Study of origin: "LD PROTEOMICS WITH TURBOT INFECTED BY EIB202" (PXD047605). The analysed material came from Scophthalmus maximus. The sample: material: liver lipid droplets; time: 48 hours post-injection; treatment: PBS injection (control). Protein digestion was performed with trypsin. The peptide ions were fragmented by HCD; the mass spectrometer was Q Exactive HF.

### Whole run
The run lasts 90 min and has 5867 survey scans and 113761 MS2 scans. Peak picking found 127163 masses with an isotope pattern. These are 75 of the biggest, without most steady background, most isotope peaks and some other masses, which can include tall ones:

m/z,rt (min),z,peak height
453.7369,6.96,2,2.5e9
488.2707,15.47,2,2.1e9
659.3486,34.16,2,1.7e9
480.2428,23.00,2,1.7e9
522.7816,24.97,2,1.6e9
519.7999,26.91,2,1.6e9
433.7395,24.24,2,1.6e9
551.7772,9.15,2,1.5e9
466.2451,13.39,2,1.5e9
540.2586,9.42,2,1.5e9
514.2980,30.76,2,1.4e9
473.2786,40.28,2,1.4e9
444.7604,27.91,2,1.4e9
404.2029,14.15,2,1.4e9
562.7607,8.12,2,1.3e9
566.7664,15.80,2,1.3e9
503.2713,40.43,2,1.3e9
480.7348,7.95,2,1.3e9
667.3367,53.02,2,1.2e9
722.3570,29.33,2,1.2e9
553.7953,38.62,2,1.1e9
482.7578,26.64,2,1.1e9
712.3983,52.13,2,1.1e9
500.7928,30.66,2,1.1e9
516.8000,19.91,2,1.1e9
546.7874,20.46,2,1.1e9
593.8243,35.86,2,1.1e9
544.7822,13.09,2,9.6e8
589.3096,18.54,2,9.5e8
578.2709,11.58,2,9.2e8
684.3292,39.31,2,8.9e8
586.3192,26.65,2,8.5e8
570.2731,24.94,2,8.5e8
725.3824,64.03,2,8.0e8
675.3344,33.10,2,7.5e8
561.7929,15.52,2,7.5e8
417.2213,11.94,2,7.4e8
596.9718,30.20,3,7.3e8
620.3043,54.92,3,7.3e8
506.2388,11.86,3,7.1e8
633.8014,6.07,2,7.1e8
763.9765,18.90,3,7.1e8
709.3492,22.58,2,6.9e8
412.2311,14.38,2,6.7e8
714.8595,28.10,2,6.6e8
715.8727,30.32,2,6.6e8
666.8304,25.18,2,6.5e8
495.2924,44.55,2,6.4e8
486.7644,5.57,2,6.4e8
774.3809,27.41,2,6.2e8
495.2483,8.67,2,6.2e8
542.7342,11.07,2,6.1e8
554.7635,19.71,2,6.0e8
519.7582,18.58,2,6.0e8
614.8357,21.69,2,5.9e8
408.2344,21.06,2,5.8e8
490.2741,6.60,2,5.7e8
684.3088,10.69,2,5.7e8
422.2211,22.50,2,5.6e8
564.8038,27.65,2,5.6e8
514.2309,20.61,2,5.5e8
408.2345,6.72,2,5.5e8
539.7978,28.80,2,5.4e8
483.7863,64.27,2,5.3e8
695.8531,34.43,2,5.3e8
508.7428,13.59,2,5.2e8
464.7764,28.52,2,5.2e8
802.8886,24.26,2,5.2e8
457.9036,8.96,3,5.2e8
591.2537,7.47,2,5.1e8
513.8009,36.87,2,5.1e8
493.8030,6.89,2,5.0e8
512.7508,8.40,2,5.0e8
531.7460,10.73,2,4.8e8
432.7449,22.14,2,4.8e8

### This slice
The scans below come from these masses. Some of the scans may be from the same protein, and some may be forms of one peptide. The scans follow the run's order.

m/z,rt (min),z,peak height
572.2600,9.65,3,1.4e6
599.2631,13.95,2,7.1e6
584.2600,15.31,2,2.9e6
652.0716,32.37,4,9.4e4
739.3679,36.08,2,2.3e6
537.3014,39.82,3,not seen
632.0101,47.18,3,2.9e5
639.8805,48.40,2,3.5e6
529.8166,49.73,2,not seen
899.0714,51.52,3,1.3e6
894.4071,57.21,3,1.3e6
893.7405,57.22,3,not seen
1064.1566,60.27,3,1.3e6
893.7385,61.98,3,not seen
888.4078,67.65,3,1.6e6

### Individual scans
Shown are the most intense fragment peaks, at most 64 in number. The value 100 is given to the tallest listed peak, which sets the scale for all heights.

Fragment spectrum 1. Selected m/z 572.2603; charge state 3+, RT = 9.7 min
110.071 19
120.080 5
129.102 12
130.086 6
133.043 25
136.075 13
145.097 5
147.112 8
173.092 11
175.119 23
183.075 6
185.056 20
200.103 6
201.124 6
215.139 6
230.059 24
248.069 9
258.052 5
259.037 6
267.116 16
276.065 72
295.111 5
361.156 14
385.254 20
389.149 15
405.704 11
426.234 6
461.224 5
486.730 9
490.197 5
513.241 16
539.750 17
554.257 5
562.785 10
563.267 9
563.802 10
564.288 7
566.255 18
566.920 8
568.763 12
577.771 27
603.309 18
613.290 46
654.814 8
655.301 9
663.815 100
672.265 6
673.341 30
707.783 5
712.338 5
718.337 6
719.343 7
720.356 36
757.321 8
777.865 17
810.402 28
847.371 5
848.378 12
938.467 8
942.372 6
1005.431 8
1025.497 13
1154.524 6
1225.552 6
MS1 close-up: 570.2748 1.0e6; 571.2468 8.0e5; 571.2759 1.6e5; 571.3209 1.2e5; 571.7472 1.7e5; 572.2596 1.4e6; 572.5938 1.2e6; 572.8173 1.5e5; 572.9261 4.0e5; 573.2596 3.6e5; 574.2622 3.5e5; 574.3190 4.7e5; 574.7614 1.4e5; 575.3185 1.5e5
Potential peptides:
* C[Carbamidomethyl]DITAESQHC[Carbamidomethyl]QPIR (99%)
From: Integrin subunit alpha 4 (ITGA4, A0A8D2ZTS3)
Explained peaks:
- imm(H), 110.071
- a1, 133.043
- int(TA-CO), 145.097
- int(TA), 173.092
- y1, 175.119
- int(IT), 215.139
- a2, 248.069
- b2-H2O, 258.052
- b2, 276.065
- a3, 361.156
- y3, 385.254
- b3, 389.149
- y6²⁺, 405.704
- y7-NH3²⁺, 461.224
- b4, 490.197
- precursor-H2O³⁺, 566.255
- y9-H2O²⁺, 568.763
- y9²⁺, 577.771
- y10²⁺, 613.290
- y11-H2O²⁺, 654.814
- y11-NH3²⁺, 655.301
- y11²⁺, 663.815
- b6-H2O, 672.265
- y5, 673.341
- y12²⁺, 720.356
- y13²⁺, 777.865
- y6, 810.402
- y7, 938.467
- y8, 1025.497
- y9, 1154.524

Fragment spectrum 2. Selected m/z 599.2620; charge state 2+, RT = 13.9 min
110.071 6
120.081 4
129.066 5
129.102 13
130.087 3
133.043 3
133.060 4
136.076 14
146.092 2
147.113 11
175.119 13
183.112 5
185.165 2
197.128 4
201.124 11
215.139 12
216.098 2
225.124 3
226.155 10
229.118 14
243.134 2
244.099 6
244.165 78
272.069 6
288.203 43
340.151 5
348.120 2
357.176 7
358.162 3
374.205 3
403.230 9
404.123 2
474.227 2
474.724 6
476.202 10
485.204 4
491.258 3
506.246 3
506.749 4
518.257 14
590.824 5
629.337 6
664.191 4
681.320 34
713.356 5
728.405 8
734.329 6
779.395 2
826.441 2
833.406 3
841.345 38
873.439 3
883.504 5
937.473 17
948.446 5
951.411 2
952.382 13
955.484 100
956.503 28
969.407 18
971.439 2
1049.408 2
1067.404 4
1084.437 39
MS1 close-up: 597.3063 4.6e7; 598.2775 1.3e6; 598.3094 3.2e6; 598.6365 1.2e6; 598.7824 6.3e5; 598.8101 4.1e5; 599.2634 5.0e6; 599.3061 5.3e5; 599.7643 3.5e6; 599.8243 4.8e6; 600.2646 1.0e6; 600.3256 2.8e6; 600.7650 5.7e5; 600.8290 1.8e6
Potential peptides:
* IDQC[Carbamidomethyl]YDDIR (99%)
From: Protein phosphatase Slingshot homolog 1 (SMAX5B_016529, A0A2U9BU67)
Explained peaks:
- imm(C(cam)), 133.043
- imm(Y), 136.076
- y1, 175.119
- a2, 201.124
- b2, 229.118
- y2, 288.203
- b3-NH3, 340.151
- b3, 357.176
- y3, 403.230
- int(DQC[Carbamidomethyl]), 404.123
- y7-H2O²⁺, 476.202
- y7²⁺, 485.204
- y4, 518.257
- y5, 681.320
- y6, 841.345
- y7-NH3, 952.382
- y7, 969.407
- y8-NH3, 1067.404
- y8, 1084.437

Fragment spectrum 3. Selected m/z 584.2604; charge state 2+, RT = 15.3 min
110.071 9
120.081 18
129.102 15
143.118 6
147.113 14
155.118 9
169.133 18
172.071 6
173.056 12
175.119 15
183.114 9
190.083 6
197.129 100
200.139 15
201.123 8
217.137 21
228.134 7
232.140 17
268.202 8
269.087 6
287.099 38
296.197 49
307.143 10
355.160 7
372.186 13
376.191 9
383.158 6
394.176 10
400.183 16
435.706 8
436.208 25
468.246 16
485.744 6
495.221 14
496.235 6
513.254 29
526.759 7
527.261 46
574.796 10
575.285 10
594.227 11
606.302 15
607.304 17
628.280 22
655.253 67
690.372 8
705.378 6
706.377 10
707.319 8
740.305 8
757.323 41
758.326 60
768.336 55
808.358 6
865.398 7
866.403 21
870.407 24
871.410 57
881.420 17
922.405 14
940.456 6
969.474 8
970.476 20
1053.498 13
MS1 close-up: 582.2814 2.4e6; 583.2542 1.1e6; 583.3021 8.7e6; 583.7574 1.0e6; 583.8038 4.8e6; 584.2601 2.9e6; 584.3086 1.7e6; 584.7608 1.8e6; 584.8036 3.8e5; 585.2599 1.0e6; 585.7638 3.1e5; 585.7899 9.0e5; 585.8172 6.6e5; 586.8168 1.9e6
Potential peptides:
* N[Deamidated]GNLIC[Carbamidomethyl]TSC[Carbamidomethyl]K (90%)
* NGN[Deamidated]LIC[Carbamidomethyl]TSC[Carbamidomethyl]K (5%)
From: Protein phosphatase Slingshot homolog 1 (SMAX5B_016529, A0A2U9BU67)
Explained peaks (top candidate):
- y1-H2O, 129.102
- y1, 147.113
- b2, 173.056
- b3-H2O, 269.087
- b3, 287.099
- y2, 307.143
- a4, 372.186
- b4-NH3, 383.158
- y3, 394.176
- b4, 400.183
- y4, 495.221
- b5-NH3, 496.235
- y5, 655.253
- b7-NH3, 757.323
- y6, 768.336
- y7, 881.420

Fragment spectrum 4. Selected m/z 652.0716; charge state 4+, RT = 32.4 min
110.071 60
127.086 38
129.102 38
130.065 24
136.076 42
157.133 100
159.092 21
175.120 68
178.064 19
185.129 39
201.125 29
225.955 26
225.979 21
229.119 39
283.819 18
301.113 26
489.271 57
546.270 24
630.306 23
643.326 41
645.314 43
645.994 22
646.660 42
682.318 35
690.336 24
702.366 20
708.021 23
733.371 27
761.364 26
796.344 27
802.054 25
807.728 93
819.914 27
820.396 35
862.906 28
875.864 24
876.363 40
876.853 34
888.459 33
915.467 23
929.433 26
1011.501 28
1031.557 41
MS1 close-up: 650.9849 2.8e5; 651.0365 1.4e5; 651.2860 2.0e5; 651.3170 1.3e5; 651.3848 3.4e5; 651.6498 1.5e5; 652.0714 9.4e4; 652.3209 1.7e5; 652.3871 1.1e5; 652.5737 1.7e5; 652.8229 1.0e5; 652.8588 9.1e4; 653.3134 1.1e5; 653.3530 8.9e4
Potential peptides: not identified

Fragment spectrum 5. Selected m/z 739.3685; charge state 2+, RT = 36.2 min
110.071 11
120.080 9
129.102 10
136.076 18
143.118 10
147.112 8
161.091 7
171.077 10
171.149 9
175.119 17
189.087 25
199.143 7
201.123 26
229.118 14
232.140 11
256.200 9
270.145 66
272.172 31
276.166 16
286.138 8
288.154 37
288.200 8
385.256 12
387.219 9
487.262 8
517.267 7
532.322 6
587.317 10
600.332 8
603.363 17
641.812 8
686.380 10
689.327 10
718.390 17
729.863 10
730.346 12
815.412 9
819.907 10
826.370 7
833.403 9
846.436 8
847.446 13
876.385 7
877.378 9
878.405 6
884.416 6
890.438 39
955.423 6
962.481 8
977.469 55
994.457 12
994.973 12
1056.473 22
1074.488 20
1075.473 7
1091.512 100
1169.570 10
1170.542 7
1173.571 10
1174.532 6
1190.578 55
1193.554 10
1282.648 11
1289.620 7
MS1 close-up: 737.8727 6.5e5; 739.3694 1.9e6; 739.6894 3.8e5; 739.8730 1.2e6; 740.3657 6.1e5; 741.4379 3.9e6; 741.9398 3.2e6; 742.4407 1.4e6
Potential peptides:
* TSVVNSGDDAFLPR (99%)
From: Integrin subunit alpha 4 (ITGA4, A0A8D2ZTS3)
Explained peaks:
- imm(F), 120.080
- a2, 161.091
- b2-H2O, 171.077
- int(VV-CO), 171.149
- y1, 175.119
- b2, 189.087
- int(VV), 199.143
- b3-H2O, 270.145
- y2, 272.172
- b3, 288.154
- y3, 385.256
- b4, 387.219
- y4, 532.322
- y5, 603.363
- y6, 718.390
- y7-H2O, 815.412
- y8, 890.438
- y9, 977.469
- y10-NH3, 1074.488
- b11-H2O, 1075.473
- y10, 1091.512
- y11, 1190.578

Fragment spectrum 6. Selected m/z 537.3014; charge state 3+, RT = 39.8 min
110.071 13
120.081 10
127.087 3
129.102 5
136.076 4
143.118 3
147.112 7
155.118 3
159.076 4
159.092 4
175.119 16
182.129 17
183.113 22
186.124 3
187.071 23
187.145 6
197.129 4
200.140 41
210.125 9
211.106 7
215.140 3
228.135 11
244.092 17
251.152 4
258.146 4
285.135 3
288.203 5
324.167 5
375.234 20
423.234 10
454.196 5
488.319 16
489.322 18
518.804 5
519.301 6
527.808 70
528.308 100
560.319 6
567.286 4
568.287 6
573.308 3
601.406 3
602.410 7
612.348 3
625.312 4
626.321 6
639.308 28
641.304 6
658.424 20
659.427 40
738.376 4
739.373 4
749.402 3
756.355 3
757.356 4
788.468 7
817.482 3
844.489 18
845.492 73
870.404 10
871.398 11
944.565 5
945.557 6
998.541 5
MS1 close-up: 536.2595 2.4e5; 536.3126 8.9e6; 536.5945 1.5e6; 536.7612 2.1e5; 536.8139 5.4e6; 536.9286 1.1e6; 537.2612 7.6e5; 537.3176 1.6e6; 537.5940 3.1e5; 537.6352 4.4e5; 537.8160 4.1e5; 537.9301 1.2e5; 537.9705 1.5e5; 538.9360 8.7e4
Potential peptides:
* LTLHFPNNIHYIK (90%)
From: Integrin subunit alpha 4 (ITGA4, A0A8D2ZTS3)
Explained peaks:
- imm(H), 110.071
- imm(F), 120.081
- y1-H2O, 129.102
- imm(Y), 136.076
- y1, 147.112
- a2, 187.145
- b2-H2O, 197.129
- b2, 215.140
- y4, 560.319
- y9²⁺, 573.308
- b5, 612.348
- y8, 998.541
Probable second peptide in the scan: QVGEGLLSIR/2 at m/z 536.31, with y1 175.119, b2 228.135, y2 288.203, y3 375.234, y4 488.319, y5 601.406, y6 658.424, y8 844.489

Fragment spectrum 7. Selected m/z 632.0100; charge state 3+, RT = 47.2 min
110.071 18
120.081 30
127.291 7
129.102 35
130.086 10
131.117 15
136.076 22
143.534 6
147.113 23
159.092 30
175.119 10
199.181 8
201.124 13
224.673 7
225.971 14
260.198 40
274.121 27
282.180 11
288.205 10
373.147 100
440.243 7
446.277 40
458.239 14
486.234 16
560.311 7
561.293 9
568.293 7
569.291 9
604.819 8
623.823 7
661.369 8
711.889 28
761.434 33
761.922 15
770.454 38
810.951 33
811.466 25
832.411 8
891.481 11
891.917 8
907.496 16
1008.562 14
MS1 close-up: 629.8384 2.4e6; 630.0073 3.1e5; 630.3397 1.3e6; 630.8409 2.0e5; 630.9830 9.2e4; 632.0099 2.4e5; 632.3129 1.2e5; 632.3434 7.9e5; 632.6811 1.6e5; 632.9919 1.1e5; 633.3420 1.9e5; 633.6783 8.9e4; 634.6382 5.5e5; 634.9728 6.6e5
Potential peptides:
* IC[Carbamidomethyl]VVTLAETHPILQSGR (99%)
From: Protein Abitram (abitram, A0A2U9D0R5)
Explained peaks:
- imm(H), 110.071
- y1, 175.119
- b2, 274.121
- y5, 560.311
- y11²⁺, 604.819
- y12²⁺, 661.369
- y13²⁺, 711.889
- y14²⁺, 761.434
- y7, 770.454
- y15²⁺, 810.951
- y8, 907.496
- y9, 1008.562

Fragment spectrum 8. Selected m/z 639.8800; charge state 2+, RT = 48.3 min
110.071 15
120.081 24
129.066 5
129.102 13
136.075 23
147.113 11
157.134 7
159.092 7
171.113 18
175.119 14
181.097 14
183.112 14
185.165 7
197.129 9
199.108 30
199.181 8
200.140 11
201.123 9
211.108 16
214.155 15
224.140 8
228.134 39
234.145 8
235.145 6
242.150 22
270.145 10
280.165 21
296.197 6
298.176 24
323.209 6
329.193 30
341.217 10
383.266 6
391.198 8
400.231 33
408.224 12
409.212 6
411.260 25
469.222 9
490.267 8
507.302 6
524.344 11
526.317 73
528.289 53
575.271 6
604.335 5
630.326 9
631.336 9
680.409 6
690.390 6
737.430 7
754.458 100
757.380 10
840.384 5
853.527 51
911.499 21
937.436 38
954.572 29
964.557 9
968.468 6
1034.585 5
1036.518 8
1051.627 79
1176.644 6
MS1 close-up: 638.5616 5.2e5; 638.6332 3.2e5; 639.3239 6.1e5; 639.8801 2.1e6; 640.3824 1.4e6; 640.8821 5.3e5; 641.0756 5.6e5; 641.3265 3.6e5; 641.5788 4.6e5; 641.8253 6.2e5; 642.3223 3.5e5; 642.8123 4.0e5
Potential peptides:
* LNPTVLLQAPGR (99%)
From: Integrin subunit alpha 4 (ITGA4, A0A8D2ZTS3)
Explained peaks:
- int(PT-CO), 171.113
- y1, 175.119
- int(PT-H2O), 181.097
- int(TV-H2O), 183.112
- int(PT), 199.108
- a2, 200.140
- int(TV), 201.123
- b2-NH3, 211.108
- int(LQ-CO), 214.155
- b2, 228.134
- int(LQ), 242.150
- int(PTV-H2O), 280.165
- int(PTV), 298.176
- y3, 329.193
- y4, 400.231
- b4-H2O, 408.224
- b4-NH3, 409.212
- int(PTVL), 411.260
- int(PTVLL), 524.344
- y10²⁺, 526.317
- y5, 528.289
- y7-NH3, 737.430
- y7, 754.458
- y8, 853.527
- y9, 954.572
- y10, 1051.627

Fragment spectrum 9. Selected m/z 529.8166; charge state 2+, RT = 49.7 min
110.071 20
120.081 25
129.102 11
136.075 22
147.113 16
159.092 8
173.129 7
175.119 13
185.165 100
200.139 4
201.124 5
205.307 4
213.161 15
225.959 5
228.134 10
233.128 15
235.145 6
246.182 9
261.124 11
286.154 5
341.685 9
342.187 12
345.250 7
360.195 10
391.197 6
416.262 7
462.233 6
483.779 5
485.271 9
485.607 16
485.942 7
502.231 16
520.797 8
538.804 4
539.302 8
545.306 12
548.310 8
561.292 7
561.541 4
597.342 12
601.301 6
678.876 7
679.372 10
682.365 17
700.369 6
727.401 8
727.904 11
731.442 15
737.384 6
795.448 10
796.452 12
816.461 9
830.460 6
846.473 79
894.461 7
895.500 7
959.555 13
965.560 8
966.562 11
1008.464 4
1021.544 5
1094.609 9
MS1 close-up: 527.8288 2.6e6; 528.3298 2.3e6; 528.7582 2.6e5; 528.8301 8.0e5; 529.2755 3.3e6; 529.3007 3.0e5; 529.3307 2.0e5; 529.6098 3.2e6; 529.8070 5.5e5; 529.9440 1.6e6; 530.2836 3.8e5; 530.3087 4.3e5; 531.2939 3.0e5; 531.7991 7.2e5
Potential peptides:
* VIDSIWVVK (99%)
From: Purple acid phosphatase (SMAX5B_000322, A0A2U9CJ78)
Explained peaks:
- y1-H2O, 129.102
- y1, 147.113
- imm(W), 159.092
- a2, 185.165
- b2, 213.161
- y2, 246.182
- y3, 345.250
- int(DSIW), 502.231
- y6, 731.442
- b7-H2O, 795.448
- y7, 846.473
- y8, 959.555
Probable second peptide in the scan: MPYVQAVIHEIQR/3 at m/z 528.62, with y1 175.119, y3 416.262, y4 545.306, y5 682.365, y8 965.560

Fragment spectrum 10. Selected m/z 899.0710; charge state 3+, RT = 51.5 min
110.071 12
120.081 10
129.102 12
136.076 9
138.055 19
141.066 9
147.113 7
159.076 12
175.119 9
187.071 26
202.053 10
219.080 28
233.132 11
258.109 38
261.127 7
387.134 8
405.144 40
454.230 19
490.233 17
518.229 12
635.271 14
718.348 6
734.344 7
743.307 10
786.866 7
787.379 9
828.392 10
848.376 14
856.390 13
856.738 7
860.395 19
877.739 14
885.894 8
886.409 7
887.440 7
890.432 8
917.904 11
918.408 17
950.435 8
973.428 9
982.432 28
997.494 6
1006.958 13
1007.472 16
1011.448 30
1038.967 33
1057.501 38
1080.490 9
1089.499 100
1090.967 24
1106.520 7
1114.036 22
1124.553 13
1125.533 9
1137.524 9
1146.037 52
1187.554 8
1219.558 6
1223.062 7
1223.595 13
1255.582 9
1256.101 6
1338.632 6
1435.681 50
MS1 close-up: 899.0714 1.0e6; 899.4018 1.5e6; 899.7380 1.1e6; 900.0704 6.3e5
Potential peptides:
* GEAM[Oxidation]ITLEDM[Oxidation]HPDVIYNVC[Carbamidomethyl]WNR (99%)
From: Protein phosphatase Slingshot homolog 1 (SMAX5B_016529, A0A2U9BU67)
Explained peaks:
- imm(H), 110.071
- imm(Y), 136.076
- a2, 159.076
- y1, 175.119
- b2, 187.071
- int(AM[Oxidation]), 219.080
- int(M[Oxidation]I-CO), 233.132
- b3, 258.109
- int(M[Oxidation]I), 261.127
- b4-H2O, 387.134
- b4, 405.144
- b5-CH4SO, 454.230
- a5, 490.233
- b5, 518.229
- y4, 635.271
- y11²⁺, 718.348
- y5, 734.344
- y12²⁺, 786.866
- y13-CH4SO²⁺, 828.392
- y6, 848.376
- y13²⁺, 860.395
- precursor-CH4SO³⁺, 877.739
- y14²⁺, 917.904
- y14²⁺ 13C, 918.408
- y15-H2O²⁺, 973.428
- y15²⁺, 982.432
- y7, 1011.448
- y16²⁺, 1038.967
- y17-H2O²⁺, 1080.490
- y17²⁺, 1089.499
- y18-CH4SO²⁺, 1114.036
- y18-NH3²⁺, 1137.524
- y18²⁺, 1146.037
- y19-CH4SO²⁺, 1187.554
- y19²⁺, 1219.558
- y9, 1223.595
- y10, 1338.632
- y11, 1435.681

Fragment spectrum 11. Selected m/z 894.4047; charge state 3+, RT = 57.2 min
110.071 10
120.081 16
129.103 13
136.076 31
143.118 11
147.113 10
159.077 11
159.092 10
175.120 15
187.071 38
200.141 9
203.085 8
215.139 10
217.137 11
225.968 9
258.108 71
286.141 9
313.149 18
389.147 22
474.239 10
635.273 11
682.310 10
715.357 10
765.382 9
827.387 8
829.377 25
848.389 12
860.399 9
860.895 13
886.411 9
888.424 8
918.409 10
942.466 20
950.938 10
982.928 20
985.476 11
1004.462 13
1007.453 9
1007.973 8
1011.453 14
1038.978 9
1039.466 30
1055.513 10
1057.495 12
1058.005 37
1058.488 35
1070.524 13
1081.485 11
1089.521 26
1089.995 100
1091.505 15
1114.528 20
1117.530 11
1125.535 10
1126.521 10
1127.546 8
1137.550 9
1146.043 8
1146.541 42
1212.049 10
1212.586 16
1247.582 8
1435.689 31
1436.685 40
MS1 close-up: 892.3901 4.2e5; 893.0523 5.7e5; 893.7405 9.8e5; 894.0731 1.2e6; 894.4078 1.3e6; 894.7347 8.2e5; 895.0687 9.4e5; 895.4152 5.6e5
Potential peptides:
* GEAMITLEDM[Oxidation]HPDVIYN[Deamidated]VC[Carbamidomethyl]WNR at M+1 (80%)
* GEAMITLEDM[Oxidation]HPDVIYNVC[Carbamidomethyl]WN[Deamidated]R at M+1 (5%)
From: Protein phosphatase Slingshot homolog 1 (SMAX5B_016529, A0A2U9BU67)
Explained peaks (top candidate):
- imm(H), 110.071
- imm(Y), 136.076
- a2, 159.077
- imm(W), 159.092
- y1, 175.120
- b2, 187.071
- int(AM), 203.085
- int(IT), 215.139
- b3, 258.108
- b4, 389.147
- y4, 635.273
- b8-H2O, 827.387
- y13²⁺, 860.895
- y14-CH4SO²⁺, 886.411
- y14²⁺, 918.409
- y15²⁺, 982.928
- y16²⁺, 1039.466
- y17-NH3²⁺, 1081.485
- y17²⁺, 1089.995
- y8, 1125.535
- y18-H2O²⁺, 1137.550
- y18²⁺, 1146.541
- y19²⁺, 1212.049
- y20²⁺, 1247.582
- y11, 1436.685

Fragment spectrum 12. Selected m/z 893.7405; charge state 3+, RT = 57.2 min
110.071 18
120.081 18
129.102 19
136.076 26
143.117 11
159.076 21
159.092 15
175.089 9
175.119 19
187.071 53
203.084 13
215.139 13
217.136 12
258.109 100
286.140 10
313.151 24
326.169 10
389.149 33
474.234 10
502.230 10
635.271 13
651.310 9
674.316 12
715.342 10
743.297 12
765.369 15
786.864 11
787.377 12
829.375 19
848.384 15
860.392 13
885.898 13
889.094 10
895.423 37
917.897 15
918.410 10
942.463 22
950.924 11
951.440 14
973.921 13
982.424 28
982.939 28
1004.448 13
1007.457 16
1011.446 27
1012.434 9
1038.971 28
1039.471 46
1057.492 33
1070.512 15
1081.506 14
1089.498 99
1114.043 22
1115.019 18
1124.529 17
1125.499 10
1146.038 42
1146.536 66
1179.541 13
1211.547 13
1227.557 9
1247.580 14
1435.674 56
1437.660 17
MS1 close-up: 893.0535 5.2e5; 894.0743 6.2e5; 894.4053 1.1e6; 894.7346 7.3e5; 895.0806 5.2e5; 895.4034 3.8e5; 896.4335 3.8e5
Compared with scan 10, the neutral mass is about 15.99 Da lighter. Shared peaks include that scan's y11, y12²⁺, y13²⁺, y14²⁺, y15²⁺, y16²⁺, y17²⁺ and y18²⁺. Moved by the same mass, divided by the ion's charge: scan 10's b4 to 389.149, b5 to 502.230, y19²⁺ to 1211.547.
Potential peptides:
* GEAMITLEDM[Oxidation]HPDVIYNVC[Carbamidomethyl]WNR (99%)
From: Protein phosphatase Slingshot homolog 1 (SMAX5B_016529, A0A2U9BU67)
Explained peaks:
- imm(H), 110.071
- imm(Y), 136.076
- a2, 159.076
- imm(W), 159.092
- int(AM-CO), 175.089
- y1, 175.119
- b2, 187.071
- int(AM), 203.084
- int(IT), 215.139
- b3, 258.109
- b4, 389.149
- a5, 474.234
- b5, 502.230
- y4, 635.271
- y12²⁺, 786.864
- y6, 848.384
- y13²⁺, 860.392
- y14-CH4SO²⁺, 885.898
- y14²⁺, 917.897
- y15-NH3²⁺, 973.921
- y15²⁺, 982.424
- y7, 1011.446
- y16²⁺, 1038.971
- y16²⁺ 13C, 1039.471
- y17-CH4SO²⁺, 1057.492
- y17²⁺, 1089.498
- y8, 1124.529
- y18²⁺, 1146.038
- y18²⁺ 13C, 1146.536
- y19²⁺, 1211.547
- y11, 1435.674

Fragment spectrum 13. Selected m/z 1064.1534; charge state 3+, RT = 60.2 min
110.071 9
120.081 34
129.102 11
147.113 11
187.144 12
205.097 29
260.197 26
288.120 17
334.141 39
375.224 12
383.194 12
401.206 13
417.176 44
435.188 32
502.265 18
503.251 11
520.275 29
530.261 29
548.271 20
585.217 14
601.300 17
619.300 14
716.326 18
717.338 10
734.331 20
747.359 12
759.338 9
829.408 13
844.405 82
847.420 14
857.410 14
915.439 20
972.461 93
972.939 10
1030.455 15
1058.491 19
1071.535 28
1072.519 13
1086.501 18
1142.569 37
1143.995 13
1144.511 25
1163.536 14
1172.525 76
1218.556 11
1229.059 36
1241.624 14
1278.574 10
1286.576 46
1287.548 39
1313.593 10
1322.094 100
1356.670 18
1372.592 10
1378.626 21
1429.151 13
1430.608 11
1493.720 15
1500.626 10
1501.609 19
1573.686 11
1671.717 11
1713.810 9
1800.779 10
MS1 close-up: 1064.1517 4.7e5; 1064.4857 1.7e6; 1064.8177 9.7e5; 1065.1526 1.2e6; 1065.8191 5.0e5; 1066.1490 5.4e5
Potential peptides:
* FGETIADLGDLDDDGYHDVAVGAPQEDDLK (99%)
From: Integrin subunit alpha 4 (ITGA4, A0A8D2ZTS3)
Explained peaks:
- imm(H), 110.071
- imm(F), 120.081
- y1-H2O, 129.102
- y1, 147.113
- b2, 205.097
- y2, 260.197
- int(GET), 288.120
- b3, 334.141
- y3, 375.224
- int(GETI), 401.206
- b4-H2O, 417.176
- b4, 435.188
- a5, 520.275
- b5-H2O, 530.261
- b5, 548.271
- int(PQEDD), 585.217
- b6-H2O, 601.300
- b6, 619.300
- b7-H2O, 716.326
- b7, 734.331
- y6, 747.359
- b8-H2O, 829.408
- y7, 844.405
- b8, 847.420
- y16²⁺, 857.410
- y8, 915.439
- y9, 972.461
- precursor-NH3³⁺, 1058.491
- y10, 1071.535
- y20²⁺, 1086.501
- y11, 1142.569
- y21²⁺, 1143.995
- y22²⁺, 1172.525
- y23²⁺, 1229.059
- y12, 1241.624
- b25²⁺, 1286.576
- y25-NH3²⁺, 1313.593
- y25²⁺, 1322.094
- y13, 1356.670
- y26²⁺, 1378.626
- y27²⁺, 1429.151
- y14, 1493.720
- y16, 1713.810

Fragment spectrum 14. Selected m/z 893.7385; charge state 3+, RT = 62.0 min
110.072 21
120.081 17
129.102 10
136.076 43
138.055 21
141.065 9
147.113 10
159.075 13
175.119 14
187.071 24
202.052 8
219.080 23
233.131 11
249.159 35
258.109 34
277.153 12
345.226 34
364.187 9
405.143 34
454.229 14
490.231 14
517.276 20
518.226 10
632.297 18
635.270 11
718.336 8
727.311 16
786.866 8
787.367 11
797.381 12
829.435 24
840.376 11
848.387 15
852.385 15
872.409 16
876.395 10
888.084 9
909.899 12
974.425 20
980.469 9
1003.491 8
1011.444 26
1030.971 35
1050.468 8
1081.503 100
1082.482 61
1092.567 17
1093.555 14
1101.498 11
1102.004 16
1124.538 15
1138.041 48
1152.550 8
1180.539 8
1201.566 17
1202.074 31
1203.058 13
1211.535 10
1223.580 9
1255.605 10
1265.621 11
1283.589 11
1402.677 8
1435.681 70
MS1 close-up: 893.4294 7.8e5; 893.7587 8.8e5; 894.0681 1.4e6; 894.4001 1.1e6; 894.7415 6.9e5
The same precursor as scan 12, but 5 min later. A modification may sit on another residue here, which would move the fragments between the two sites. Recurring here: scan 12's y1, y4, y6, y7, y8, y11, y12²⁺ and y19²⁺.
Potential peptides:
* GEAM[Oxidation]ITLEDMHPDVIYNVC[Carbamidomethyl]WNR (99%)
From: Protein phosphatase Slingshot homolog 1 (SMAX5B_016529, A0A2U9BU67)
Explained peaks:
- imm(H), 110.072
- imm(Y), 136.076
- a2, 159.075
- y1, 175.119
- b2, 187.071
- int(AM[Oxidation]), 219.080
- int(IY-CO), 249.159
- b3, 258.109
- int(IY), 277.153
- b4, 405.143
- b5-CH4SO, 454.229
- a5, 490.231
- b5, 518.226
- y4, 635.270
- y11²⁺, 718.336
- y12²⁺, 786.866
- y12²⁺ 13C, 787.367
- y6, 848.387
- y13²⁺, 852.385
- precursor-CH4SO³⁺, 872.409
- y14²⁺, 909.899
- y15²⁺, 974.425
- y7, 1011.444
- y16²⁺, 1030.971
- y17²⁺, 1081.503
- y8, 1124.538
- y18²⁺, 1138.041
- y19-NH3²⁺, 1203.058
- y19²⁺, 1211.535
- y9, 1223.580
- y11, 1435.681

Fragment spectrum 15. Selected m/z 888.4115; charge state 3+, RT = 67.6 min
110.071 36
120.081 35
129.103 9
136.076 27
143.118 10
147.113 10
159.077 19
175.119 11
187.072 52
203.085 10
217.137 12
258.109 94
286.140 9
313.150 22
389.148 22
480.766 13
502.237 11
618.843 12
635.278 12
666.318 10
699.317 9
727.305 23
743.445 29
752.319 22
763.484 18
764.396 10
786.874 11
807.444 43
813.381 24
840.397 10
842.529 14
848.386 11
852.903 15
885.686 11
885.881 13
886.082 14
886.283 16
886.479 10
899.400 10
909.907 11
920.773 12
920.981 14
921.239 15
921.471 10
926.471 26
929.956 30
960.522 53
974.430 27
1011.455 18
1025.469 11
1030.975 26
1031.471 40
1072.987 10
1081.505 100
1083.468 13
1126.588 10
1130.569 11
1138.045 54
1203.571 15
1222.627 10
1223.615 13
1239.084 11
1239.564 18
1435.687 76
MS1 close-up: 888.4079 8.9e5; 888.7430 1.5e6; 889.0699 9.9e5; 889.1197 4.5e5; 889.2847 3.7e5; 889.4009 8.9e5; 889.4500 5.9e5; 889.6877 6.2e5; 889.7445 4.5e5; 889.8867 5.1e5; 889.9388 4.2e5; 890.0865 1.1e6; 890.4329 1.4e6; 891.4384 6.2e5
Compared with scan 14, this peptide measures about 15.98 Da lighter. The peaks in common include scan 14's y7, y11, y12²⁺, y14²⁺, y15²⁺, y16²⁺, y17²⁺ and y18²⁺. Shifted by that mass, divided by the ion's charge: scan 14's b5 to 502.237, y19²⁺ to 1203.571.
Potential peptides:
* GEAMITLEDMHPDVIYNVC[Carbamidomethyl]WNR (99%)
From: Protein phosphatase Slingshot homolog 1 (SMAX5B_016529, A0A2U9BU67)
Explained peaks:
- imm(H), 110.071
- imm(Y), 136.076
- a2, 159.077
- y1, 175.119
- b2, 187.072
- int(AM), 203.085
- b3, 258.109
- b4, 389.148
- b5, 502.237
- y4, 635.278
- y12²⁺, 786.874
- y6, 848.386
- b16-H2O²⁺, 899.400
- y14²⁺, 909.907
- y15²⁺, 974.430
- y7, 1011.455
- y16²⁺, 1030.975
- y16²⁺ 13C, 1031.471
- y17-NH3²⁺, 1072.987
- y17²⁺, 1081.505
- y18²⁺, 1138.045
- y19²⁺, 1203.571
- y9, 1223.615
- y20²⁺, 1239.084
- y11, 1435.687

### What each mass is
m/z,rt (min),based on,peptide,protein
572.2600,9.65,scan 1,C[Carbamidomethyl]DITAESQHC[Carbamidomethyl]QPIR,ITGA4
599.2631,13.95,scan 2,IDQC[Carbamidomethyl]YDDIR,Protein phosphatase Slingshot homolog 1 (A0A2U9BU67)
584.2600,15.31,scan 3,N[Deamidated]GNLIC[Carbamidomethyl]TSC[Carbamidomethyl]K (site uncertain),Protein phosphatase Slingshot homolog 1 (A0A2U9BU67)
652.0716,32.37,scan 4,unlabelled,-
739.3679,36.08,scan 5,TSVVNSGDDAFLPR,ITGA4
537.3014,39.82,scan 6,LTLHFPNNIHYIK,ITGA4
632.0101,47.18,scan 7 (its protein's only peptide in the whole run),IC[Carbamidomethyl]VVTLAETHPILQSGR,abitram (rests on one peptide)
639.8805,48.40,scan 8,LNPTVLLQAPGR,ITGA4
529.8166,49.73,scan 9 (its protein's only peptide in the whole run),VIDSIWVVK,Purple acid phosphatase (A0A2U9CJ78) (rests on one peptide)
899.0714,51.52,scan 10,GEAM[Oxidation]ITLEDM[Oxidation]HPDVIYNVC[Carbamidomethyl]WNR,Protein phosphatase Slingshot homolog 1 (A0A2U9BU67)
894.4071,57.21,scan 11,GEAMITLEDM[Oxidation]HPDVIYN[Deamidated]VC[Carbamidomethyl]WNR at M+1 (uncertain),Protein phosphatase Slingshot homolog 1 (A0A2U9BU67)
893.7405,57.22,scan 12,GEAMITLEDM[Oxidation]HPDVIYNVC[Carbamidomethyl]WNR,Protein phosphatase Slingshot homolog 1 (A0A2U9BU67)
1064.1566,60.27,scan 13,FGETIADLGDLDDDGYHDVAVGAPQEDDLK,ITGA4
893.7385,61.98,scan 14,GEAM[Oxidation]ITLEDMHPDVIYNVC[Carbamidomethyl]WNR,Protein phosphatase Slingshot homolog 1 (A0A2U9BU67)
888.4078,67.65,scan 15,GEAMITLEDMHPDVIYNVC[Carbamidomethyl]WNR,Protein phosphatase Slingshot homolog 1 (A0A2U9BU67)

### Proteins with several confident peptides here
- Scans 1, 5, 6, 8 and 13: 5 peptides of Integrin subunit alpha 4 (ITGA4, A0A8D2ZTS3). These scans cover residues 92-105, 368-397, 658-684 and 918-929 of its 1033 residues.
- Scans 2, 3, 10, 11, 12, 14 and 15: 3 peptides of Protein phosphatase Slingshot homolog 1 (SMAX5B_016529, A0A2U9BU67). These scans cover residues 1800-1808 and 1943-1974 of its 2253 residues.